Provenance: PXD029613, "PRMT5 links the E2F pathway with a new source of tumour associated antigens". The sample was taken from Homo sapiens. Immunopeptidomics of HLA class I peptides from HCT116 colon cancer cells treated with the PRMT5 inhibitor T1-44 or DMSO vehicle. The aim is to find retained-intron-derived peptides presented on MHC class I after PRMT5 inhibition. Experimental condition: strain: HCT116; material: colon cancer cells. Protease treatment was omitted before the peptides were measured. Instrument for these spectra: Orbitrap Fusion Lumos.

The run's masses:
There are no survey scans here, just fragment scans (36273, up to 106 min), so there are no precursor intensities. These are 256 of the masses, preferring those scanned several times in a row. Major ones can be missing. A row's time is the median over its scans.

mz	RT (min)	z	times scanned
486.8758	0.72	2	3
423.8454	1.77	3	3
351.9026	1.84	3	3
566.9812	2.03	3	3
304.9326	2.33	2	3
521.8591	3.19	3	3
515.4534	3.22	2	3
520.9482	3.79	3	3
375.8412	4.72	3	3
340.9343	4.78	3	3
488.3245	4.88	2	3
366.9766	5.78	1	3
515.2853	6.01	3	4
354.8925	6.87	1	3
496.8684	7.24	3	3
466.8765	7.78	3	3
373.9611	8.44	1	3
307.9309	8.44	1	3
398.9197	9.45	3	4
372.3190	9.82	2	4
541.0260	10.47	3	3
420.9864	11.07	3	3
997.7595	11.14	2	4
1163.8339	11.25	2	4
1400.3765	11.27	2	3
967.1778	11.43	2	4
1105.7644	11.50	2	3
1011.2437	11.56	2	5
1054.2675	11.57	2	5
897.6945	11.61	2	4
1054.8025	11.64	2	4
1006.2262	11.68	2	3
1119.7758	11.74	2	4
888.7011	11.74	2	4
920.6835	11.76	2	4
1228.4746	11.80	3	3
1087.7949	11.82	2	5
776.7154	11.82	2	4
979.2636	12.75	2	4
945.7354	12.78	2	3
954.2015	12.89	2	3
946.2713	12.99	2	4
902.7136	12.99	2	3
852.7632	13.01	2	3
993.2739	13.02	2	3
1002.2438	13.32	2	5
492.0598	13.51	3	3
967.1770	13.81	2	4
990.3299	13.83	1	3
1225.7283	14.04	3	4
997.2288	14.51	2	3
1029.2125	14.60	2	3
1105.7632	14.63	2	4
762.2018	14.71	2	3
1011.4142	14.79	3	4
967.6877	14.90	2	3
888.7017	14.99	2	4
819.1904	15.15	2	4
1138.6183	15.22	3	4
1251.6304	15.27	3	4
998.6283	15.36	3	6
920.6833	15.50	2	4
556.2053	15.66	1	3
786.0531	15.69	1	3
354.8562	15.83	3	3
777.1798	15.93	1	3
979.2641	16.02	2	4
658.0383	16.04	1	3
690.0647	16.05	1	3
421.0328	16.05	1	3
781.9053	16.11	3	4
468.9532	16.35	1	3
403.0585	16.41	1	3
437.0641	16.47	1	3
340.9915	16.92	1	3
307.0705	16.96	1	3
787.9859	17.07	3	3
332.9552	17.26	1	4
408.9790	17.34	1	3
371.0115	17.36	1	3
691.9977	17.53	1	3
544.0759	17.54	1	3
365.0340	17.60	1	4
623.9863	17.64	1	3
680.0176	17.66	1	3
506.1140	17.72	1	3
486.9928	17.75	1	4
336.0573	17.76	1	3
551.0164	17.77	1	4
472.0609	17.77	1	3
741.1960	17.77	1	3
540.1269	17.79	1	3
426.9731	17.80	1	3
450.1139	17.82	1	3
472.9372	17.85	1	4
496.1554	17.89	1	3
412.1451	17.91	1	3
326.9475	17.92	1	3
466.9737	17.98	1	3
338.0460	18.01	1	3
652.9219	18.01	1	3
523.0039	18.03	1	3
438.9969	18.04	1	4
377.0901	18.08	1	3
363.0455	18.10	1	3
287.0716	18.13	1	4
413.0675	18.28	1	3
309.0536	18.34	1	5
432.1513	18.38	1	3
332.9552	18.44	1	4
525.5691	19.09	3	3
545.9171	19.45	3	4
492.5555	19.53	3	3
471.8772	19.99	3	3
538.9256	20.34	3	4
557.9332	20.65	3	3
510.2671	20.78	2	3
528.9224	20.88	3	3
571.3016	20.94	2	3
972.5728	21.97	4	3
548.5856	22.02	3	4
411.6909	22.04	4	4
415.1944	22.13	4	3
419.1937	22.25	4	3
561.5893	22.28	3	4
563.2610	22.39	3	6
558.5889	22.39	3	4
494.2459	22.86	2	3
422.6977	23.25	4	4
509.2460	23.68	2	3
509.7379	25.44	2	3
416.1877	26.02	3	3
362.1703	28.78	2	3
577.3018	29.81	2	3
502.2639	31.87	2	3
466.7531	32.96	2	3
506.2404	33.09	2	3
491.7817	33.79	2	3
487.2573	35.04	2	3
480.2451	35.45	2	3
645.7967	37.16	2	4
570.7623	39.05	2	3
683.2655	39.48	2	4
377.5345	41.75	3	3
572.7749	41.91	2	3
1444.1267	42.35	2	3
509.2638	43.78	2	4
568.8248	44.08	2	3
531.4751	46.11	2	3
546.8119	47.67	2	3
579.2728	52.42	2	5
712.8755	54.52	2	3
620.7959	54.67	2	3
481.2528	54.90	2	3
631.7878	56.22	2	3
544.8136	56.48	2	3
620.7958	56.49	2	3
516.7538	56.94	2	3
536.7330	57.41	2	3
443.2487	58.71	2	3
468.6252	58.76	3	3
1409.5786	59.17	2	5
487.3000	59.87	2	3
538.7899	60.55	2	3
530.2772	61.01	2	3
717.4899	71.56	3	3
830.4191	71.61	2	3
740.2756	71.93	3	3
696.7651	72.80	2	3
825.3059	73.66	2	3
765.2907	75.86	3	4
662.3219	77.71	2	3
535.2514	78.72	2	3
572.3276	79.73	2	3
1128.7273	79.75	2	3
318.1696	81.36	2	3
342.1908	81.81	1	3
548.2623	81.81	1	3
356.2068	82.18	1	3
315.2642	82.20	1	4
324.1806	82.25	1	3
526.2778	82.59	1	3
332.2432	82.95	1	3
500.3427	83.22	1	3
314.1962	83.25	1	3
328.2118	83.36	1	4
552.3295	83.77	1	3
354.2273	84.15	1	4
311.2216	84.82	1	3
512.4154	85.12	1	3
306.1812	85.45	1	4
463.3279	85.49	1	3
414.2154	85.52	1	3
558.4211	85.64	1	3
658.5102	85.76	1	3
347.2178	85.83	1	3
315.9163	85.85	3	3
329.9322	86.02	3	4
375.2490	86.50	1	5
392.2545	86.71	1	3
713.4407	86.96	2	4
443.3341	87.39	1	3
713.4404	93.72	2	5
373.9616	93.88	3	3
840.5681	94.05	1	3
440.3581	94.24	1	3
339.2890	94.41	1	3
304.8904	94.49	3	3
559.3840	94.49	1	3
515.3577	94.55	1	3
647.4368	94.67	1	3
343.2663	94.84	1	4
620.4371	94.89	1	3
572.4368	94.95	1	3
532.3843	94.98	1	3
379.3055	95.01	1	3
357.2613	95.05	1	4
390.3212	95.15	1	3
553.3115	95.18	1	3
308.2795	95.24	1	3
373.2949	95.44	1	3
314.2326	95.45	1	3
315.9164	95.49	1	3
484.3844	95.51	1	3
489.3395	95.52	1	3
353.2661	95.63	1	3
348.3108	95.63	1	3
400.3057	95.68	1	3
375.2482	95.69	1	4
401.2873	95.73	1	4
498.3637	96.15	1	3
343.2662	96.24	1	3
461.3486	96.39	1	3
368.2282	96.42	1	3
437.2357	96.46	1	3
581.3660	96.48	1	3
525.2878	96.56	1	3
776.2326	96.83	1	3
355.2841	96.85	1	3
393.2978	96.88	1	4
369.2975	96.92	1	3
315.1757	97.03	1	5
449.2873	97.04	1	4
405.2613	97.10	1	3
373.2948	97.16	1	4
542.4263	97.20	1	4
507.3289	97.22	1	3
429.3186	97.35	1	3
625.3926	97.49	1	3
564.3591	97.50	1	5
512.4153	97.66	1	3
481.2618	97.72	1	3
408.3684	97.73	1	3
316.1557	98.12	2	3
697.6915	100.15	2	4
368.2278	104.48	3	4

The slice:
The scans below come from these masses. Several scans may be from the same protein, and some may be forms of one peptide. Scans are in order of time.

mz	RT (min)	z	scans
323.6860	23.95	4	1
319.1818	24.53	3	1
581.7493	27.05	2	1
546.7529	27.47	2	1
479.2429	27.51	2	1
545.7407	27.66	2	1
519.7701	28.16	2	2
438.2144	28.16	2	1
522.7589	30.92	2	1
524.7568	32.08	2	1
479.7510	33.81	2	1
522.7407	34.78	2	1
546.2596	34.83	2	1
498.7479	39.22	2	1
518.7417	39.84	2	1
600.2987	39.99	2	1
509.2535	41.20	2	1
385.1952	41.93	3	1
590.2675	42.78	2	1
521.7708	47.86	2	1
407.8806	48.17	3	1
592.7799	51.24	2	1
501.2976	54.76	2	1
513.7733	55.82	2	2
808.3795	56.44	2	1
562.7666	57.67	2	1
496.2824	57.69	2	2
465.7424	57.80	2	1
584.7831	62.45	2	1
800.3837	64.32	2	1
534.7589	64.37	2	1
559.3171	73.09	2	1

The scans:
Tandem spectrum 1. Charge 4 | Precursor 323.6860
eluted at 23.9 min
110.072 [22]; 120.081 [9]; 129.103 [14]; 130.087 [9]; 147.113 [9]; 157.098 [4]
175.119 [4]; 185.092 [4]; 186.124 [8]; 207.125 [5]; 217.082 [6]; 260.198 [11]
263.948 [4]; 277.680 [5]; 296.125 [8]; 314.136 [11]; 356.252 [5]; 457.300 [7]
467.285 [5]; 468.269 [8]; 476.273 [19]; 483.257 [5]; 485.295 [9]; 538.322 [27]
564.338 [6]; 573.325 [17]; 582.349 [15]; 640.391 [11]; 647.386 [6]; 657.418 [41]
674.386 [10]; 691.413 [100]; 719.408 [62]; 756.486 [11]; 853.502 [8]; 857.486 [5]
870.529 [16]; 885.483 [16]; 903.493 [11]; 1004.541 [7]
Peptide: RRATPHPSELK
Probability correct: 0.99
Peaks accounted for: y1 = 147.113, y2 = 260.198, y4 = 476.273, y5 = 573.325, b4 = 485.295, b5 = 582.349, b6 = 719.408, b8 = 903.493, y1-H2O = 129.103, y1-NH3 = 130.087, b4-H2O = 467.285, b4-NH3 = 468.269, b5-H2O = 564.338, b8-H2O = 885.483, a3 = 356.252, a4 = 457.300, a6 = 691.413, internal PSE-H2O = 296.125, internal PSE = 314.136, H immonium = 110.072

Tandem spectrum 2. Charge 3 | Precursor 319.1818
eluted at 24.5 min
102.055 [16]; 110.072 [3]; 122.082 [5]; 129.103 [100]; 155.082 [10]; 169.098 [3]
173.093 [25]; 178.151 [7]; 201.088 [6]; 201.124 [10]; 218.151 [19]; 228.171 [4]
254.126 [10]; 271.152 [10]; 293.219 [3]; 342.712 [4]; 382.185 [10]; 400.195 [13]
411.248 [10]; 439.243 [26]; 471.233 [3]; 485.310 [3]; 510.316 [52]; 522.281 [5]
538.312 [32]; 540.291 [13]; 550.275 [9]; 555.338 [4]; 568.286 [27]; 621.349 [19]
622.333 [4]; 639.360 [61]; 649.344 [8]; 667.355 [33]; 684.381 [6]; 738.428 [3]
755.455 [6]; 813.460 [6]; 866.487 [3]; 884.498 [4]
Peptide: ENRPAVKAA
Probability correct: 0.45
Could also be: AENRPAVKA 0.40
Peaks accounted for under the best match: b3 = 400.195, b5 = 568.286, b6 = 667.355, b8 = 866.487, b3-H2O = 382.185, b5-H2O = 550.275, b6-H2O = 649.344, a1 = 102.055, a5 = 540.291, a6 = 639.360, internal NRPA = 439.243

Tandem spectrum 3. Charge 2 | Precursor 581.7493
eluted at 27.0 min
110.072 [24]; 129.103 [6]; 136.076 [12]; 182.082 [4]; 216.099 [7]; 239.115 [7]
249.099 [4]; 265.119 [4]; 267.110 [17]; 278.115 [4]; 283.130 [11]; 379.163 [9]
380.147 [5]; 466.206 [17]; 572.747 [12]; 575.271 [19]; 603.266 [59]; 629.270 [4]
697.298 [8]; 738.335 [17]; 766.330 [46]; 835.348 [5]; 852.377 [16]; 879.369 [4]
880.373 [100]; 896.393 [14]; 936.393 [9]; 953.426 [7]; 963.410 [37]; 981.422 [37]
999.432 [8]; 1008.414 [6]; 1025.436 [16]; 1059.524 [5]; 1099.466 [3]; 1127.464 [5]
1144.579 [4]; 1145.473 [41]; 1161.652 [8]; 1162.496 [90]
Peptide: HEAQHYNTY
Probability correct: 0.99
Peaks accounted for: y1 = 182.082, y2 = 283.130, y5 = 697.298, y7 = 896.393, y8 = 1025.436, b2 = 267.110, b4 = 466.206, b5 = 603.266, b6 = 766.330, b7 = 880.373, b8 = 981.422, y2-H2O = 265.119, y3-H2O = 379.163, y3-NH3 = 380.147, y7-NH3 = 879.369, y8-NH3 = 1008.414, b2-H2O = 249.099, b8-H2O = 963.410, a2 = 239.115, a5 = 575.271, a6 = 738.335, a7 = 852.377, a8 = 953.426, prec-H2O²⁺ = 572.747, prec = 1162.496, internal NT = 216.099, internal YN = 278.115, H immonium = 110.072, Y immonium = 136.076

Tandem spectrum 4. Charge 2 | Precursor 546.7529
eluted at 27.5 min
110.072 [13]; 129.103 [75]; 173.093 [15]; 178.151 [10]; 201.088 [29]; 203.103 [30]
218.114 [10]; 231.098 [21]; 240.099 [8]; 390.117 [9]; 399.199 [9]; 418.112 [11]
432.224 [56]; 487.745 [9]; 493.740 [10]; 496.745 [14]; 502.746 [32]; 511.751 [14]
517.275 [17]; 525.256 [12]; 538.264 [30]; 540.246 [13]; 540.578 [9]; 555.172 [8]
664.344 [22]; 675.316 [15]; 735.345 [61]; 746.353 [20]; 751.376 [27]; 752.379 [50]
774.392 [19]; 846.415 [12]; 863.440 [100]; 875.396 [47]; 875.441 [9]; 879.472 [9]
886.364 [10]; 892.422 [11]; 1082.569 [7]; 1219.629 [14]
Peptide: AEKAGMSAEQA
Probability correct: 0.90
Peaks accounted for: y2 = 218.114, y9 = 892.422, b2 = 201.088, b7 = 675.316, b8 = 746.353, b9 = 875.396, a2 = 173.093

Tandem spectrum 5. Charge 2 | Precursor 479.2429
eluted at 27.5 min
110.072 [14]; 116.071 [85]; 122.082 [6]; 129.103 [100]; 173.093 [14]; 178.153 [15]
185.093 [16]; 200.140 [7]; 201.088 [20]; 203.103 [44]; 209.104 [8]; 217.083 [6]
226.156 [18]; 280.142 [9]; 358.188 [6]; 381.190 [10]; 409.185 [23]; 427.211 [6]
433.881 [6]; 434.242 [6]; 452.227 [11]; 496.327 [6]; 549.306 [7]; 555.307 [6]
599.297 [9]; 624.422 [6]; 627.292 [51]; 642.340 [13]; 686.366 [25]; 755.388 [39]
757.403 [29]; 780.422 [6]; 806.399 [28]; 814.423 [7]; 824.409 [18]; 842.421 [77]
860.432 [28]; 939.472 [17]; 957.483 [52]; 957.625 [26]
Peptide: AEAHAFKSP
Probability correct: 0.99
Peaks accounted for: y1 = 116.071, y2 = 203.103, y5 = 549.306, y6 = 686.366, y7 = 757.403, b2 = 201.088, b4 = 409.185, b6 = 627.292, b7 = 755.388, b8 = 842.421, y2-H2O = 185.093, b8-H2O = 824.409, a2 = 173.093, a4 = 381.190, a6 = 599.297, a8 = 814.423, prec = 957.483, internal AH = 209.104, internal AHA = 280.142, internal AHAF = 427.211, internal AFKS = 434.242, H immonium = 110.072

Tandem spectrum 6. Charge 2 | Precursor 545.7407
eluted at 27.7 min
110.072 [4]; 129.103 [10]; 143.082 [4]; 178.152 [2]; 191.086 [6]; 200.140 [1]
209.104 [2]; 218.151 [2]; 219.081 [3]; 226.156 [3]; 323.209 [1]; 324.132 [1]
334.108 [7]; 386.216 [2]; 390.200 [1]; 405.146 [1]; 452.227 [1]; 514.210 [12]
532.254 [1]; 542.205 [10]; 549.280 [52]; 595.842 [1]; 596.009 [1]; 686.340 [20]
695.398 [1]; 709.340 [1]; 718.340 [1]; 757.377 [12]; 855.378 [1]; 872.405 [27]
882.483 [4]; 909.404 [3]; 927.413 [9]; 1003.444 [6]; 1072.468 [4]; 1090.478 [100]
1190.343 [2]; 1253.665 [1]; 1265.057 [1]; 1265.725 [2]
Peptide: SMDAHPNRY
Probability correct: 0.99
Peaks accounted for: y3 = 452.227, y4 = 549.280, y5 = 686.340, y6 = 757.377, y7 = 872.405, y8 = 1003.444, b2 = 219.081, b3 = 334.108, b4 = 405.146, b5 = 542.205, b8 = 909.404, y4-NH3 = 532.254, y7-NH3 = 855.378, a2 = 191.086, a5 = 514.210, prec = 1090.478, internal AH = 209.104, internal DAH = 324.132, H immonium = 110.072

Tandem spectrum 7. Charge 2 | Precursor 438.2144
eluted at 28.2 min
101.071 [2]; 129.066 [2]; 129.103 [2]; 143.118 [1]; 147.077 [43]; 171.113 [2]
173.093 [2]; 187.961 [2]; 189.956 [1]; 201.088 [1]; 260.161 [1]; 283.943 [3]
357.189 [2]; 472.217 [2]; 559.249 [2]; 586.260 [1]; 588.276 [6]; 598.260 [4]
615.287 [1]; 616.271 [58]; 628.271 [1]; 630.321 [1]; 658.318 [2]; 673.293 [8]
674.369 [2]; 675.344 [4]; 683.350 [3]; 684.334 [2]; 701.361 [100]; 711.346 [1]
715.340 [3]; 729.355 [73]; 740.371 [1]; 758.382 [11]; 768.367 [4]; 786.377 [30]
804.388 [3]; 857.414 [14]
Peptide: AERDSGLGA
Probability correct: 0.99
Peaks accounted for: y2 = 147.077, y3 = 260.161, y7 = 675.344, y8 = 804.388, b2 = 201.088, b3 = 357.189, b4 = 472.217, b5 = 559.249, b6 = 616.271, b7 = 729.355, b8 = 786.377, y2-H2O = 129.066, y7-NH3 = 658.318, b6-H2O = 598.260, b7-H2O = 711.346, b8-H2O = 768.367, a2 = 173.093, a6 = 588.276, a7 = 701.361, a8 = 758.382, internal GL-CO = 143.118, internal GL = 171.113

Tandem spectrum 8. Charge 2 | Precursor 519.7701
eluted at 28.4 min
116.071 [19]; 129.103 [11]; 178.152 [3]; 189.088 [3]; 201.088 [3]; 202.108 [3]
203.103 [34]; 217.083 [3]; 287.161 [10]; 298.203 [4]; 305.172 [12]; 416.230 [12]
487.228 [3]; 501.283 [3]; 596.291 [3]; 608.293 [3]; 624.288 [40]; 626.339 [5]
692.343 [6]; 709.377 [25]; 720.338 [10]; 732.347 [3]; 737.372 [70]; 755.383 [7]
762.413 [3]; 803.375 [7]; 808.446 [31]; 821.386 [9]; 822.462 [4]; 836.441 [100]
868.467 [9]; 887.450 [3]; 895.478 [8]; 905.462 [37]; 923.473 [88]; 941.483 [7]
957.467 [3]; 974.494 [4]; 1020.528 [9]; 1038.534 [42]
Peptide: SENRHLVSP
Probability correct: 0.99
Peaks accounted for: y1 = 116.071, y2 = 203.103, y7 = 822.462, b2 = 217.083, b4 = 487.228, b5 = 624.288, b6 = 737.372, b7 = 836.441, b8 = 923.473, b6-NH3 = 720.338, b8-H2O = 905.462, a2 = 189.088, a5 = 596.291, a6 = 709.377, a7 = 808.446, a8 = 895.478, prec = 1038.534

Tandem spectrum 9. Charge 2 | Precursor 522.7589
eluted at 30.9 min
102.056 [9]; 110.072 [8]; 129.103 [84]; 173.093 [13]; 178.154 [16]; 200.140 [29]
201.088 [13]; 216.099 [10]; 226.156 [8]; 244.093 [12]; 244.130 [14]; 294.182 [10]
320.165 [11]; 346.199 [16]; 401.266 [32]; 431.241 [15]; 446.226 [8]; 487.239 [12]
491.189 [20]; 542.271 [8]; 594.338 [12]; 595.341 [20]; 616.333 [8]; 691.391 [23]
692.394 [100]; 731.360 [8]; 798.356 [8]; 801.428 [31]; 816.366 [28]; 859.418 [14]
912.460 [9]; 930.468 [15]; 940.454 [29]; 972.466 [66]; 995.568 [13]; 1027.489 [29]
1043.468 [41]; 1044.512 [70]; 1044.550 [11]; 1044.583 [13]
Peptide: NEEQIHKF
Probability correct: 0.90
Peaks accounted for: y2 = 294.182, y3 = 431.241, y6 = 801.428, y7 = 930.468, b2 = 244.093, y7-H2O = 912.460, a2 = 216.099, prec = 1044.512, E immonium = 102.056, H immonium = 110.072

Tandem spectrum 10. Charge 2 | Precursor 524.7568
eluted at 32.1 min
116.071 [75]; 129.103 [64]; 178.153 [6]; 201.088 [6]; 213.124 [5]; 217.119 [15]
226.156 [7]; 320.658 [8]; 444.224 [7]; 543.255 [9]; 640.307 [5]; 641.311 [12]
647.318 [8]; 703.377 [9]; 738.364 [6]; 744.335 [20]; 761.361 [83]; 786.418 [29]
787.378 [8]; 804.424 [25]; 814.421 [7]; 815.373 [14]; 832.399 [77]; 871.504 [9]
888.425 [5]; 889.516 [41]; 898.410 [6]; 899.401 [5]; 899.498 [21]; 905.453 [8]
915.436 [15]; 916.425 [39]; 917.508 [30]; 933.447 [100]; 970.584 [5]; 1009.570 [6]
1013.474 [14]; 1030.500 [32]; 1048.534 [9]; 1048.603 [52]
Peptide: KEQFNNATP
Probability correct: 0.99
Peaks accounted for: y1 = 116.071, y2 = 217.119, b5 = 647.318, b6 = 761.361, b7 = 832.399, b8 = 933.447, b6-NH3 = 744.335, b7-NH3 = 815.373, b8-H2O = 915.436, b8-NH3 = 916.425, a8 = 905.453

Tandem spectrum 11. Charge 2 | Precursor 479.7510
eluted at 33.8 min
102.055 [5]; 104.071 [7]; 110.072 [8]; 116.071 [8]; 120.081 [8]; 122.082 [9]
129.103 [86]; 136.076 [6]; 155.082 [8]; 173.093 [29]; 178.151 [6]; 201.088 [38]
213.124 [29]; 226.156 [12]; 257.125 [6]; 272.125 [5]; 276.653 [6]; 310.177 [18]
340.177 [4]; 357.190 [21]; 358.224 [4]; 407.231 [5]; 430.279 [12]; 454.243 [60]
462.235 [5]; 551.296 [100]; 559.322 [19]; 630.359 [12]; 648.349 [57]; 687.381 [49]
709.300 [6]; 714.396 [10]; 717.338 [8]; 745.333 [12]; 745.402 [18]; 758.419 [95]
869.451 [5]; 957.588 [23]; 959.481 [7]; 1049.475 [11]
Peptide: AEAGAEARLA
Probability correct: 0.99
Peaks accounted for: y4 = 430.279, y5 = 559.322, y6 = 630.359, y7 = 687.381, y8 = 758.419, b2 = 201.088, b3 = 272.125, b9 = 869.451, a2 = 173.093, internal EAR = 357.190, E immonium = 102.055

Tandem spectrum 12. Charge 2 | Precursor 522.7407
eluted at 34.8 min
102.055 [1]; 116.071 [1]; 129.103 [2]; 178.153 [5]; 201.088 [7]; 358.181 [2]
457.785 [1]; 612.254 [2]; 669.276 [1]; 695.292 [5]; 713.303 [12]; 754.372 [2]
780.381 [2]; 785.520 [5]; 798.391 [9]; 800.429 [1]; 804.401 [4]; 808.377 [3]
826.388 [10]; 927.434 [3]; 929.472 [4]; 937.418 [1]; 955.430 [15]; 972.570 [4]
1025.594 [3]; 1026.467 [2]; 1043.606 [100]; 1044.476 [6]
Peptide: [Gln->pyro-Glu]-QEPHHTLEA
Probability correct: 0.99
Peaks accounted for: y7 = 804.401, b5 = 612.254, b6 = 713.303, b7 = 826.388, b8 = 955.430, y2-H2O = 201.088, b6-H2O = 695.292, b7-H2O = 808.377, b8-H2O = 937.418, a7 = 798.391, a8 = 927.434, prec = 1044.476, E immonium = 102.055

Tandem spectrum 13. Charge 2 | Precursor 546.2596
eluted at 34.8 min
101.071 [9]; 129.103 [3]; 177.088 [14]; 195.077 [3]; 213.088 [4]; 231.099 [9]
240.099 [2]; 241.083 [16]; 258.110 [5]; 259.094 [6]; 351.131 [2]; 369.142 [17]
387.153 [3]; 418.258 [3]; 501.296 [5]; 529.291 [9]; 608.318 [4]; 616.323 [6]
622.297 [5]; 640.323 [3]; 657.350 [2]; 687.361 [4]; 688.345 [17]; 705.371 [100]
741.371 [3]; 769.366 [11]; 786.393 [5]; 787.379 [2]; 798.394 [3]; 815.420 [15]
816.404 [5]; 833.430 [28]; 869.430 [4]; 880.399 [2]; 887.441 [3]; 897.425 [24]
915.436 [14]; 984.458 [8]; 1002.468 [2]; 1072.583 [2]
Peptide: EEQPRFQSA
Probability correct: 0.99
Peaks accounted for: y2 = 177.088, y5 = 608.318, y6 = 705.371, y7 = 833.430, b2 = 259.094, b3 = 387.153, b6 = 787.379, b7 = 915.436, b8 = 1002.468, y6-H2O = 687.361, y6-NH3 = 688.345, y7-H2O = 815.420, y7-NH3 = 816.404, b2-H2O = 241.083, b3-H2O = 369.142, b5-H2O = 622.297, b6-H2O = 769.366, b7-H2O = 897.425, b8-H2O = 984.458, a2 = 231.099, a7 = 887.441, internal EQ-H2O = 240.099, internal EQ = 258.110, internal QPRF = 529.291, internal PRFQS = 616.323, Q immonium = 101.071

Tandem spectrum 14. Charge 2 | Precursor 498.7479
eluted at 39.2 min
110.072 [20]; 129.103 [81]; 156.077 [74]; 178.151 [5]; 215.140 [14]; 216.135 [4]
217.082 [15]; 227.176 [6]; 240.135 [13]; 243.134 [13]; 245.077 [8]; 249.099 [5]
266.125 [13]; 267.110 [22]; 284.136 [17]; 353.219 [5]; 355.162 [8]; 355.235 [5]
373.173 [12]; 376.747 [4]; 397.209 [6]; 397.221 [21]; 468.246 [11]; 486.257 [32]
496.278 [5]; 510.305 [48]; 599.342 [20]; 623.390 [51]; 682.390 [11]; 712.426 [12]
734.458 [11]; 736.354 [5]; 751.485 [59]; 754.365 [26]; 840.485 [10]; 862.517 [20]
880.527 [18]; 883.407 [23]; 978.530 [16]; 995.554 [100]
Peptide: IEEEVSKY
Probability correct: 0.90
Peaks accounted for: y3 = 397.209, y4 = 496.278, y6 = 754.365, y7 = 883.407, b2 = 243.134, y6-H2O = 736.354, a2 = 215.140
Further peaks fit a co-eluting peptide: DEKILIQH, charge 2, m/z 498.28; its peaks: y1 = 156.077, b2 = 245.077, y2 = 284.136, b3 = 373.173, y3 = 397.221, b4 = 486.257, y4 = 510.305, b5 = 599.342, y5 = 623.390, b6 = 712.426, y6 = 751.485, b7 = 840.485, y7 = 880.527

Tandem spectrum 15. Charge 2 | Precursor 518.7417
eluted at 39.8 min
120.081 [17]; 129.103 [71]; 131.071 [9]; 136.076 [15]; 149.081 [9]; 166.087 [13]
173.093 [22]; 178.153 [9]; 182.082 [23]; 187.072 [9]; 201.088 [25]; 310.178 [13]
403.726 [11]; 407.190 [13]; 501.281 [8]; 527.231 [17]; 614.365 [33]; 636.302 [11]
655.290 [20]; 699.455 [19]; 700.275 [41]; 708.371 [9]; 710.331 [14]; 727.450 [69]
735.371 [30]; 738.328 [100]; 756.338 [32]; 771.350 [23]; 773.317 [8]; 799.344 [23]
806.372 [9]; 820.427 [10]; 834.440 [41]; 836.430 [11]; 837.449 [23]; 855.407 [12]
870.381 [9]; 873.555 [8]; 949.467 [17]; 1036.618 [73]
Peptide: HELM[Oxidation]QTVY
Probability correct: 0.99
Peaks accounted for: y1 = 182.082, b4 = 527.231, b5 = 655.290, b6 = 756.338, b7 = 855.407, b6-H2O = 738.328, Y immonium = 136.076

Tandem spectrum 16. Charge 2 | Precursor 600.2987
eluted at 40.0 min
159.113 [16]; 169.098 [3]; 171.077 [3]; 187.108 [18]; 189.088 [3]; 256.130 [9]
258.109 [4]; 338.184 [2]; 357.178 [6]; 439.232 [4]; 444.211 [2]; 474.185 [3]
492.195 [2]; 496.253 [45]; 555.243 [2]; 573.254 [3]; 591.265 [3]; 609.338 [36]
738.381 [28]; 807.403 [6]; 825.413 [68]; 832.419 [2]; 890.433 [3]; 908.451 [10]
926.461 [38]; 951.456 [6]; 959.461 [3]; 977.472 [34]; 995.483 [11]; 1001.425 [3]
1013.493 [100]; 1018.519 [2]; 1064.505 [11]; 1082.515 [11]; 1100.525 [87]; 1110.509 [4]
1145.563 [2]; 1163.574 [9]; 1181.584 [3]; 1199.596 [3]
Peptide: VSSTSEIGTRY
Probability correct: 0.99
Peaks accounted for: y2 = 338.184, y3 = 439.232, y4 = 496.253, y5 = 609.338, y6 = 738.381, y7 = 825.413, y8 = 926.461, y9 = 1013.493, y10 = 1100.525, b2 = 187.108, b6 = 591.265, b10 = 1018.519, y7-H2O = 807.403, y8-H2O = 908.451, y9-H2O = 995.483, y10-H2O = 1082.515, b2-H2O = 169.098, b3-H2O = 256.130, b4-H2O = 357.178, b5-H2O = 444.211, b6-H2O = 573.254, a2 = 159.113, prec = 1199.596, internal ST-H2O = 171.077, internal ST = 189.088

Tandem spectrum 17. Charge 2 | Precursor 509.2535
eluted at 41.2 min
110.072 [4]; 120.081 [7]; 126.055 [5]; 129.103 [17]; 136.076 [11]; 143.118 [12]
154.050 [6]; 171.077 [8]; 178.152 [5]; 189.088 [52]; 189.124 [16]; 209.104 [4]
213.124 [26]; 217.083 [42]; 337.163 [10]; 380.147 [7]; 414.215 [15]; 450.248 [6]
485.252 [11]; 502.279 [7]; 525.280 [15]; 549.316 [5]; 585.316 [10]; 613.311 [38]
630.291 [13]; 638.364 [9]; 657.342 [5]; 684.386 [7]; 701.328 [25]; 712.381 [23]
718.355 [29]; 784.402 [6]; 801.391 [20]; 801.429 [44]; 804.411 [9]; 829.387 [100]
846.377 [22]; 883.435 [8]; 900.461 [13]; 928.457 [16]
Peptide: SEYIHAQVA
Probability correct: 0.99
Peaks accounted for: y2 = 189.124, y5 = 525.280, y6 = 638.364, y7 = 801.429, b2 = 217.083, b3 = 380.147, b5 = 630.291, b6 = 701.328, b7 = 829.387, b8 = 928.457, y7-NH3 = 784.402, a2 = 189.088, a7 = 801.391, a8 = 900.461, internal HA = 209.104, internal HAQ = 337.163, internal YIH = 414.215, internal IHAQ = 450.248, internal YIHA = 485.252, H immonium = 110.072, Y immonium = 136.076

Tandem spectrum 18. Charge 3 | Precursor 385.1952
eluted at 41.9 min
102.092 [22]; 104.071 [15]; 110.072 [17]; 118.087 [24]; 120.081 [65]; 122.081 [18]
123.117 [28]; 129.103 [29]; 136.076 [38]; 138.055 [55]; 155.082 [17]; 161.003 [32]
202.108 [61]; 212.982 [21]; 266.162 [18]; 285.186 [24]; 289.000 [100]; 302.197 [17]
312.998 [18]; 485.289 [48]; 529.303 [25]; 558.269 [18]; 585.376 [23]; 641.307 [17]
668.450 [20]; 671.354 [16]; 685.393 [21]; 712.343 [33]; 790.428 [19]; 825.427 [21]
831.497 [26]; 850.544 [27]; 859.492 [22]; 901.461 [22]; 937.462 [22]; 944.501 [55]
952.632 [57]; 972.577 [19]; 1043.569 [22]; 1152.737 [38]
Peptide: AM[Oxidation]YEHKIFV
Probability correct: 0.60
Peaks accounted for: y1 = 118.087, b2-CH4SO = 155.082, b6-CH4SO = 712.343, b7-CH4SO = 825.427, H immonium = 110.072, F immonium = 120.081, Y immonium = 136.076

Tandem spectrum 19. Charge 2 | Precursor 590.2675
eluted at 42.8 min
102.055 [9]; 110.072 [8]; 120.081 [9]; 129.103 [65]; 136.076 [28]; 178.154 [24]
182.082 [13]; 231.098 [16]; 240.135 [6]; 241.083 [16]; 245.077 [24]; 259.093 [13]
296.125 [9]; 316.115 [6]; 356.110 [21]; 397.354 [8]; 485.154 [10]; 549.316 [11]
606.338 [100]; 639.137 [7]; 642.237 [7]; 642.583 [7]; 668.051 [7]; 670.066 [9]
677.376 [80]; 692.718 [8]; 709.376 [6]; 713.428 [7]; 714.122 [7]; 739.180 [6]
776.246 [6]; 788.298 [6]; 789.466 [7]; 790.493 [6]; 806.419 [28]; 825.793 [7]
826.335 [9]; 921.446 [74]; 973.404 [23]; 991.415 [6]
Peptide: EEDEAGGRFVA
Probability correct: 0.99
Peaks accounted for: y5 = 549.316, y6 = 606.338, y7 = 677.376, y8 = 806.419, y9 = 921.446, b2 = 259.093, b9 = 991.415, b2-H2O = 241.083, b3-H2O = 356.110, b4-H2O = 485.154, b8-H2O = 826.335, b9-H2O = 973.404, a1 = 102.055, a2 = 231.098, internal ED = 245.077, internal DEA = 316.115, F immonium = 120.081

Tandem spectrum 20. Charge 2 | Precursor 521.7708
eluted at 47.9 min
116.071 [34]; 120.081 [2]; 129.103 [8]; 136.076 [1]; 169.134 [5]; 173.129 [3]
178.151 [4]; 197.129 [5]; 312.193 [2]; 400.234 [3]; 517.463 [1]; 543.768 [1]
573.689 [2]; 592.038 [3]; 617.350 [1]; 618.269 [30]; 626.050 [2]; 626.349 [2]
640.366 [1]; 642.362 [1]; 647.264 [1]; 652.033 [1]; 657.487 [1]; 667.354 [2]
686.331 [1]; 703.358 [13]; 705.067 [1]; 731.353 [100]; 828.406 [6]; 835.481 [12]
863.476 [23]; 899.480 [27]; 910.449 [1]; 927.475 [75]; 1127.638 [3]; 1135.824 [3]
Peptide: REM[Oxidation]ANLPVP
Probability correct: 0.99
Peaks accounted for: y1 = 116.071, y3 = 312.193, b5 = 618.269, b6 = 731.353, b7 = 828.406, b8 = 927.475, y2-H2O = 197.129, b6-CH4SO = 667.354, b8-CH4SO = 863.476, b8-NH3 = 910.449, a6 = 703.358, a8 = 899.480

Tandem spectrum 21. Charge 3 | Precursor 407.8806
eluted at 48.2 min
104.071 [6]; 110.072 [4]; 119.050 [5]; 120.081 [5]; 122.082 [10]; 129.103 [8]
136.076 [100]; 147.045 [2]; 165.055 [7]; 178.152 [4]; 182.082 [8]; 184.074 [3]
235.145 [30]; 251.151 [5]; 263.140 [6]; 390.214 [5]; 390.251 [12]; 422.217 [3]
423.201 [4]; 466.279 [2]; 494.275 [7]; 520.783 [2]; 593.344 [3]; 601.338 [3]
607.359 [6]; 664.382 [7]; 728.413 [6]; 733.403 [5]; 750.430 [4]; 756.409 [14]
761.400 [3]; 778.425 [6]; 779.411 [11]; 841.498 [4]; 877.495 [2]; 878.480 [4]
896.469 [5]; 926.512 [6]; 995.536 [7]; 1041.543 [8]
Peptide: YVDKIHIGNY
Probability correct: 0.90
Peaks accounted for: y1 = 182.082, b2 = 263.140, b6 = 756.409, b8 = 926.512, b9²⁺ = 520.783, y9-NH3 = 1041.543, b5-H2O = 601.338, a2 = 235.145, a6 = 728.413, internal IH = 251.151, internal HIGN = 422.217, internal DKIH = 494.275, H immonium = 110.072, Y immonium = 136.076

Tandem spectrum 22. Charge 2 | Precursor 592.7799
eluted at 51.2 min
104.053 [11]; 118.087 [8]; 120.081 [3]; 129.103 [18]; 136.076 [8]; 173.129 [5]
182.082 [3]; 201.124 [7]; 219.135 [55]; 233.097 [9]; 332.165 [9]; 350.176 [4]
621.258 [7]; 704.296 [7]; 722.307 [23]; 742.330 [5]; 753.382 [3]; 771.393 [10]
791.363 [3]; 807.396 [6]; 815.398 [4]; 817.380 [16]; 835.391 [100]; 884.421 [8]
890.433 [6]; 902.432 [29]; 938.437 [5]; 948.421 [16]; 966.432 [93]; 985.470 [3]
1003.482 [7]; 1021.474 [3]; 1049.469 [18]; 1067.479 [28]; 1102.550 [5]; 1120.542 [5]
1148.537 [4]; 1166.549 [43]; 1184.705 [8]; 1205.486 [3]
Peptide: KTM[Oxidation]EDTLMTV
Probability correct: 0.99
Peaks accounted for: y1 = 118.087, y2 = 219.135, y3 = 350.176, b5 = 621.258, b6 = 722.307, b7 = 835.391, b8 = 966.432, b9 = 1067.479, y2-H2O = 201.124, y3-H2O = 332.165, b6-H2O = 704.296, b7-CH4SO = 771.393, b7-H2O = 817.380, b8-CH4SO = 902.432, b8-H2O = 948.421, b9-CH4SO = 1003.482, b9-H2O = 1049.469, a7 = 807.396, a8 = 938.437, internal MT = 233.097, M immonium = 104.053

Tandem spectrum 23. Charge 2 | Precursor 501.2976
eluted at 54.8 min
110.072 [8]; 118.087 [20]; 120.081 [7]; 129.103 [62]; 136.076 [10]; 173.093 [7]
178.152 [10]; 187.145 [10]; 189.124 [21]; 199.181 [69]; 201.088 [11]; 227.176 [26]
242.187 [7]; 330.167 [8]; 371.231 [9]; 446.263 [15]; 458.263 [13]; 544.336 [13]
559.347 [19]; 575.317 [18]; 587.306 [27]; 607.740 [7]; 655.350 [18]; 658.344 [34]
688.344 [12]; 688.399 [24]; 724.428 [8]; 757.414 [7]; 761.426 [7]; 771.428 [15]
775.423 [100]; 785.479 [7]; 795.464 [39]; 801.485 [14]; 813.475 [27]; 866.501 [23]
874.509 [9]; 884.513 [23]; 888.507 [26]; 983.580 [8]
Peptide: ILSEIKEAV
Probability correct: 0.99
Peaks accounted for: y1 = 118.087, y2 = 189.124, y4 = 446.263, y5 = 559.347, y7 = 775.423, y8 = 888.507, b2 = 227.176, b7 = 813.475, b8 = 884.513, y7-H2O = 757.414, b7-H2O = 795.464, b8-H2O = 866.501, a2 = 199.181, a7 = 785.479, internal EA-CO = 173.093, internal EA = 201.088, internal IK = 242.187, internal LSE = 330.167, internal EIK = 371.231, internal SEIK = 458.263

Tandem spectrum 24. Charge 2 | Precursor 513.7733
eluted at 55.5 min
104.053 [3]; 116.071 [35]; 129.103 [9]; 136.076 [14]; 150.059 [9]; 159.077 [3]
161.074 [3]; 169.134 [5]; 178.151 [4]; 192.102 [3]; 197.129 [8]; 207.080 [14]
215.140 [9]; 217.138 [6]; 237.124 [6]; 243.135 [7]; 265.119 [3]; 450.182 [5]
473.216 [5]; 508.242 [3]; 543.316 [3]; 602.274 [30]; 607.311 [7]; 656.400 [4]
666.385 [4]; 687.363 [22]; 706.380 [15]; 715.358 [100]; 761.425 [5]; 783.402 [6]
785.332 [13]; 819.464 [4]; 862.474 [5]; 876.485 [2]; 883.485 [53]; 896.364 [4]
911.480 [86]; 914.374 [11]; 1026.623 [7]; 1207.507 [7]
Against scan 20, the neutral mass is about 16.00 Da lighter. Recurring here: that scan's y1. Moved by the same mass: that scan's b5 to 602.274, b6 to 715.358, b8 to 911.480.
Peptide: REMANLPVP
Probability correct: 0.98
Peaks accounted for: y1 = 116.071, y2 = 215.140, b5 = 602.274, b6 = 715.358, b8 = 911.480, y2-H2O = 197.129, a6 = 687.363, a8 = 883.485, M immonium = 104.053

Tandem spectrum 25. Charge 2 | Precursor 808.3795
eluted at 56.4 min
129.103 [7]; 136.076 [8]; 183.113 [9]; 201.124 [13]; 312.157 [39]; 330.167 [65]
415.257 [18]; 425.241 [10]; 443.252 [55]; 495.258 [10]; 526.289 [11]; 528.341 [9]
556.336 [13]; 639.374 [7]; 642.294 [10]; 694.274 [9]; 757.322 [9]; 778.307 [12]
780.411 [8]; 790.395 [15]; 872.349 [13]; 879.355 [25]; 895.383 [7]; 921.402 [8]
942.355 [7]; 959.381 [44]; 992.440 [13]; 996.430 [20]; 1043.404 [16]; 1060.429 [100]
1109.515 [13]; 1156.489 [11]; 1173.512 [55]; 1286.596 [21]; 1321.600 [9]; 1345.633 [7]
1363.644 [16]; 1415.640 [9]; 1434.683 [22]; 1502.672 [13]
Peptide: ISELLTSDDM[Oxidation]KNAY
Probability correct: 0.99
Peaks accounted for: y4 = 495.258, y5 = 642.294, y6 = 757.322, y7 = 872.349, y8 = 959.381, y9 = 1060.429, y10 = 1173.512, y11 = 1286.596, y12 = 1415.640, y13 = 1502.672, b2 = 201.124, b3 = 330.167, b4 = 443.252, b5 = 556.336, b12 = 1363.644, b13 = 1434.683, y8-CH4SO = 895.383, y8-NH3 = 942.355, y9-CH4SO = 996.430, y9-NH3 = 1043.404, y10-CH4SO = 1109.515, y10-NH3 = 1156.489, b2-H2O = 183.113, b3-H2O = 312.157, b4-H2O = 425.241, b6-H2O = 639.374, b12-H2O = 1345.633, a4 = 415.257, a5 = 528.341, Y immonium = 136.076

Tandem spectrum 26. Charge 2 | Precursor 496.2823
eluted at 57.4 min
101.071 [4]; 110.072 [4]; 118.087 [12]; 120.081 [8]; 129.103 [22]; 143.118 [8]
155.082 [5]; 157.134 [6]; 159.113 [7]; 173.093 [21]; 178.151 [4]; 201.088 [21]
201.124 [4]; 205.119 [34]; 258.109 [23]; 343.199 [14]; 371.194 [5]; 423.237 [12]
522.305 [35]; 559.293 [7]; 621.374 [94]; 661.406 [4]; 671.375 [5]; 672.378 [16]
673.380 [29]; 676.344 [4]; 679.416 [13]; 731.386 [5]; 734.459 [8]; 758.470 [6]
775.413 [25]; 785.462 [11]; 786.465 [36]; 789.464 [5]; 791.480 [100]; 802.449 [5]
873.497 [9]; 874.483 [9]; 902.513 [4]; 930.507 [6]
Peptide: AEGIVVFRT
Probability correct: 0.99
Peaks accounted for: y3 = 423.237, y4 = 522.305, y5 = 621.374, y6 = 734.459, y7 = 791.480, b2 = 201.088, b3 = 258.109, b4 = 371.194, y8-H2O = 902.513, a2 = 173.093, a4 = 343.199, F immonium = 120.081

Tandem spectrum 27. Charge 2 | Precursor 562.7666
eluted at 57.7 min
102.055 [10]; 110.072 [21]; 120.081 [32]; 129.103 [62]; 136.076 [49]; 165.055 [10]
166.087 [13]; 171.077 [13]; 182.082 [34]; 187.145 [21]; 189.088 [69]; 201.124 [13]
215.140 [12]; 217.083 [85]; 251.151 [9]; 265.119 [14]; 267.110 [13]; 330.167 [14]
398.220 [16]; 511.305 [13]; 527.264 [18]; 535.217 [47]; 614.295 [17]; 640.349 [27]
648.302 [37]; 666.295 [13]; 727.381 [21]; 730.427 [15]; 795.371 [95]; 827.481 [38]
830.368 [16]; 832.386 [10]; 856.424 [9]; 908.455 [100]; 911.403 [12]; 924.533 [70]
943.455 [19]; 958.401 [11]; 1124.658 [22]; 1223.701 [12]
Peptide: SEIFLHESY
Probability correct: 0.99
Peaks accounted for: y1 = 182.082, y4 = 535.217, y5 = 648.302, y6 = 795.371, y7 = 908.455, b2 = 217.083, b3 = 330.167, b6 = 727.381, b7 = 856.424, b8 = 943.455, a2 = 189.088, internal LH = 251.151, internal HE = 267.110, internal FLH = 398.220, internal IFLH = 511.305, internal FLHE = 527.264, E immonium = 102.055, H immonium = 110.072, F immonium = 120.081, Y immonium = 136.076

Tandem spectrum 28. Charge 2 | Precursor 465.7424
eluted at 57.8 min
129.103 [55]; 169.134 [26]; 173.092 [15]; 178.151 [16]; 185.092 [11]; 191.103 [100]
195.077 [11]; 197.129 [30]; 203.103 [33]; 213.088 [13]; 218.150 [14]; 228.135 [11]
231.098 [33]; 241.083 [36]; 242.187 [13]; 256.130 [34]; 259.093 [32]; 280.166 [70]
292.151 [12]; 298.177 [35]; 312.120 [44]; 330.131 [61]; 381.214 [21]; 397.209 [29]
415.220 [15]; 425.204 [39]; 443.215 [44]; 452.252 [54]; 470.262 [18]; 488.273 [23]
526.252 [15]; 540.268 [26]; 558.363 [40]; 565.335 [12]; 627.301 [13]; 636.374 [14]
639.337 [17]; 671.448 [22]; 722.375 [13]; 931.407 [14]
Peptide: EEALPVTTA
Probability correct: 0.99
Peaks accounted for: y2 = 191.103, y3 = 292.151, y5 = 488.273, b2 = 259.093, b3 = 330.131, b4 = 443.215, b5 = 540.268, b6 = 639.337, y2-H2O = 173.092, y5-H2O = 470.262, b2-H2O = 241.083, b3-H2O = 312.120, b4-H2O = 425.204, b7-H2O = 722.375, a2 = 231.098, a4 = 415.220, internal PV-CO = 169.134, internal TT-H2O = 185.092, internal PV = 197.129, internal TT = 203.103, internal PVT-H2O = 280.166, internal PVT = 298.177

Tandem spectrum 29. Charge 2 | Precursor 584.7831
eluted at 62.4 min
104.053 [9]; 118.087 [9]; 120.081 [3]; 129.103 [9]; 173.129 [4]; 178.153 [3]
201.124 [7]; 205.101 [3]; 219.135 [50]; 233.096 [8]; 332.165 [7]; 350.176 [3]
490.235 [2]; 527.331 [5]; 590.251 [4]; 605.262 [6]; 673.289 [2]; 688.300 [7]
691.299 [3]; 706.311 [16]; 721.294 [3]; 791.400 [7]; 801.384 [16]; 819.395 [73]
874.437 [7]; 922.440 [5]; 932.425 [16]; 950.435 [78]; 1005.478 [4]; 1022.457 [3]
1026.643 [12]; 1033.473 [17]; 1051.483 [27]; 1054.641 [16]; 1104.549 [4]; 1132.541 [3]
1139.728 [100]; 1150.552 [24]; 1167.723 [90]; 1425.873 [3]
Against scan 22, this peptide measures about 15.99 Da lighter. Recurring here: scan 22's y1, y2 and y3. Moved by the same mass: that scan's b5 to 605.262, b6 to 706.311, b7 to 819.395, b8 to 950.435, b9 to 1051.483.
Peptide: KTMEDTLMTV
Probability correct: 0.99
Peaks accounted for: y1 = 118.087, y2 = 219.135, y3 = 350.176, b4 = 490.235, b5 = 605.262, b6 = 706.311, b7 = 819.395, b8 = 950.435, b9 = 1051.483, y2-H2O = 201.124, y3-H2O = 332.165, y9-H2O = 1022.457, b6-H2O = 688.300, b7-H2O = 801.384, b8-H2O = 932.425, b9-H2O = 1033.473, a7 = 791.400, a8 = 922.440, internal TM-CO = 205.101, internal TM = 233.096, M immonium = 104.053

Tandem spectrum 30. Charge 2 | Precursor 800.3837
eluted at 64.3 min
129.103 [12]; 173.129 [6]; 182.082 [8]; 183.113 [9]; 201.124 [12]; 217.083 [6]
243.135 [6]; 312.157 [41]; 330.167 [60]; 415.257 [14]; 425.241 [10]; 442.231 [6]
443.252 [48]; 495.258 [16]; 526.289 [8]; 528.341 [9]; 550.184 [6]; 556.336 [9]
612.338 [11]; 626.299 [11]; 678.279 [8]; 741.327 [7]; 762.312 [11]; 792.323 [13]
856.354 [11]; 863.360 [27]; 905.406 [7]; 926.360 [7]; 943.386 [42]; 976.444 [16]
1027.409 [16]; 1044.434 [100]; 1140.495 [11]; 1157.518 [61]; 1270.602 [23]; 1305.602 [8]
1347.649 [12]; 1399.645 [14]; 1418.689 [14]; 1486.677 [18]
Against scan 25, this peptide measures about 15.99 Da lighter. Recurring here: that scan's b2, b3, b4, b5 and y4. Moved by the same mass: that scan's b12 to 1347.649, b13 to 1418.689, y5 to 626.299, y6 to 741.327, y7 to 856.354.
Peptide: ISELLTSDDMKNAY
Probability correct: 0.99
Peaks accounted for: y1 = 182.082, y4 = 495.258, y5 = 626.299, y6 = 741.327, y7 = 856.354, y8 = 943.386, y9 = 1044.434, y10 = 1157.518, y11 = 1270.602, y12 = 1399.645, y13 = 1486.677, b2 = 201.124, b3 = 330.167, b4 = 443.252, b5 = 556.336, b12 = 1347.649, b13 = 1418.689, y8-NH3 = 926.360, y9-NH3 = 1027.409, y10-NH3 = 1140.495, b2-H2O = 183.113, b3-H2O = 312.157, b4-H2O = 425.241, a2 = 173.129, a4 = 415.257, a5 = 528.341, internal SE = 217.083, internal EL = 243.135

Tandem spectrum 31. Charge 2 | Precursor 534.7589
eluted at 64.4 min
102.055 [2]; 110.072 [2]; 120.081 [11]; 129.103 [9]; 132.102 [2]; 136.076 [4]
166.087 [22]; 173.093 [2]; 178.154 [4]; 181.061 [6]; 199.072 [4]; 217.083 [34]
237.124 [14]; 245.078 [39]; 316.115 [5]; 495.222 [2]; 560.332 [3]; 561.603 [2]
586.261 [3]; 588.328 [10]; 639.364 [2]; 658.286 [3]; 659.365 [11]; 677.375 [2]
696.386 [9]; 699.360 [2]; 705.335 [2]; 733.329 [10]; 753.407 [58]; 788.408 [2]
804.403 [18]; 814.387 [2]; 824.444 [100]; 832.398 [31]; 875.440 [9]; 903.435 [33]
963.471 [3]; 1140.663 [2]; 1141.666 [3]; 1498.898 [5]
Peptide: DEAGGRFVAF
Probability correct: 0.99
Peaks accounted for: y1 = 166.087, y2 = 237.124, y5 = 639.364, y6 = 696.386, y7 = 753.407, y8 = 824.444, b2 = 245.078, b3 = 316.115, b6 = 586.261, b7 = 733.329, b8 = 832.398, b9 = 903.435, b8-H2O = 814.387, a2 = 217.083, a7 = 705.335, a8 = 804.403, a9 = 875.440, E immonium = 102.055, F immonium = 120.081

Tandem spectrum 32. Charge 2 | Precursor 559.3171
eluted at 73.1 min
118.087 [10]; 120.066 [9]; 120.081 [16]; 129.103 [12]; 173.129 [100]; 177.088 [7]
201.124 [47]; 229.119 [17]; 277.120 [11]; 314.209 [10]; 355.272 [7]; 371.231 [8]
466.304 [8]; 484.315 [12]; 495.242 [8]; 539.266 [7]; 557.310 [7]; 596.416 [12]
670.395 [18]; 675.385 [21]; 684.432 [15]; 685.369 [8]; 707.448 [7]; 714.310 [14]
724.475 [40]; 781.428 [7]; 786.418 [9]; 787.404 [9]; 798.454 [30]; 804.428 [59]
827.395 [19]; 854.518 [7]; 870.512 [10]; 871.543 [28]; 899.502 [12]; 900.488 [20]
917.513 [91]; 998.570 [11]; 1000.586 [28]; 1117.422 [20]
Peptide: SLIEKLWQT
Probability correct: 0.99
Peaks accounted for: y1 = 120.066, y5 = 675.385, y6 = 804.428, y7 = 917.513, b2 = 201.124, b3 = 314.209, b6 = 684.432, b7 = 870.512, b8 = 998.570, y6-H2O = 786.418, y6-NH3 = 787.404, y7-H2O = 899.502, y7-NH3 = 900.488, a2 = 173.129, internal IEK = 371.231, internal LIEK = 484.315, internal EKLW = 557.310

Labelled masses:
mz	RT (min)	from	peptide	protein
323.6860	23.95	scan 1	RRATPHPSELK	SCRIB
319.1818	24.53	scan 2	ENRPAVKAA (only a guess)	-
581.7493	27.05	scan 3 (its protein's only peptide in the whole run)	HEAQHYNTY	ZNF292 (rests on one peptide)
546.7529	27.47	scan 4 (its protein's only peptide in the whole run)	AEKAGMSAEQA	GSTK1 (rests on one peptide)
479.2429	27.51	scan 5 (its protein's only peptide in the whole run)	AEAHAFKSP	BRD7 (rests on one peptide)
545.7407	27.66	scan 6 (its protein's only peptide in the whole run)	SMDAHPNRY	AGO2 (rests on one peptide)
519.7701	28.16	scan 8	SENRHLVSP	CSNK2A2
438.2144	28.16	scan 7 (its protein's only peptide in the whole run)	AERDSGLGA	TSC22D2 (rests on one peptide)
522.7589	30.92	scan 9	NEEQIHKF	TBK1
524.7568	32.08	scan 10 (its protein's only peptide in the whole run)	KEQFNNATP	TMEM39A (rests on one peptide)
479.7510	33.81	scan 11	AEAGAEARLA	SCRIB
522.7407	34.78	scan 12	[Gln->pyro-Glu]-QEPHHTLEA	AP3D1
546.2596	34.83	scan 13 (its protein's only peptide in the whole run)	EEQPRFQSA	MAX (rests on one peptide)
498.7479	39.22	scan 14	IEEEVSKY	TBK1
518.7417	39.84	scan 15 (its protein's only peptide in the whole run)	HELM[Oxidation]QTVY	TBC1D30 (rests on one peptide)
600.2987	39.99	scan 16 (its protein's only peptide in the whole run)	VSSTSEIGTRY	ZNF106 (rests on one peptide)
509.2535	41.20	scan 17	SEYIHAQVA	FKBP9 (or a close relative)
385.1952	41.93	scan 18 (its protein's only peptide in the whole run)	AM[Oxidation]YEHKIFV (uncertain)	GPI, if the peptide is right (rests on one peptide)
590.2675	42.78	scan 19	EEDEAGGRFVA	UFD1
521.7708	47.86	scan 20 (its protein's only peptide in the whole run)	REM[Oxidation]ANLPVP	OXA1L (rests on one peptide)
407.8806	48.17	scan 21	YVDKIHIGNY	KAT8
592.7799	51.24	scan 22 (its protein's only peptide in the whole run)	KTM[Oxidation]EDTLMTV	ARFIP2 (rests on one peptide)
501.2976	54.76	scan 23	ILSEIKEAV	TCF25
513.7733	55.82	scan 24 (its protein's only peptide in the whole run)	REMANLPVP	OXA1L (rests on one peptide)
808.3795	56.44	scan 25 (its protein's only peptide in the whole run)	ISELLTSDDM[Oxidation]KNAY	FASTKD2 (rests on one peptide)
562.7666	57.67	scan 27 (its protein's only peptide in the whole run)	SEIFLHESY	LYSMD4 (rests on one peptide)
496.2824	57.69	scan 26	AEGIVVFRT	MYO10
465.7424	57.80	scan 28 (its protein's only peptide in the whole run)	EEALPVTTA	H1-10 (rests on one peptide)
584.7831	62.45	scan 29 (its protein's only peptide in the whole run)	KTMEDTLMTV	ARFIP2 (rests on one peptide)
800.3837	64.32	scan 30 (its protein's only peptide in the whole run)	ISELLTSDDMKNAY	FASTKD2 (rests on one peptide)
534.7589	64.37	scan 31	DEAGGRFVAF	UFD1
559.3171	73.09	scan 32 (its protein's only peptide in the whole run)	SLIEKLWQT	RFX3 (rests on one peptide)

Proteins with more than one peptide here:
- Scans 1 and 11: 2 peptides of Protein scribble homolog (SCRIB, Q14160). These scans cover residues 472-482 and 1408-1417 of its 1655 residues.
- Scans 9 and 14: 2 peptides of Serine/threonine-protein kinase TBK1 (TBK1, Q9UHD2). These scans cover residues 578-585 and 640-647 of its 729 residues.
- Scans 19 and 31: 2 peptides of Ubiquitin recognition factor in ER-associated degradation protein 1 (UFD1, Q92890). These scans cover residues 282-293 of its 307 residues.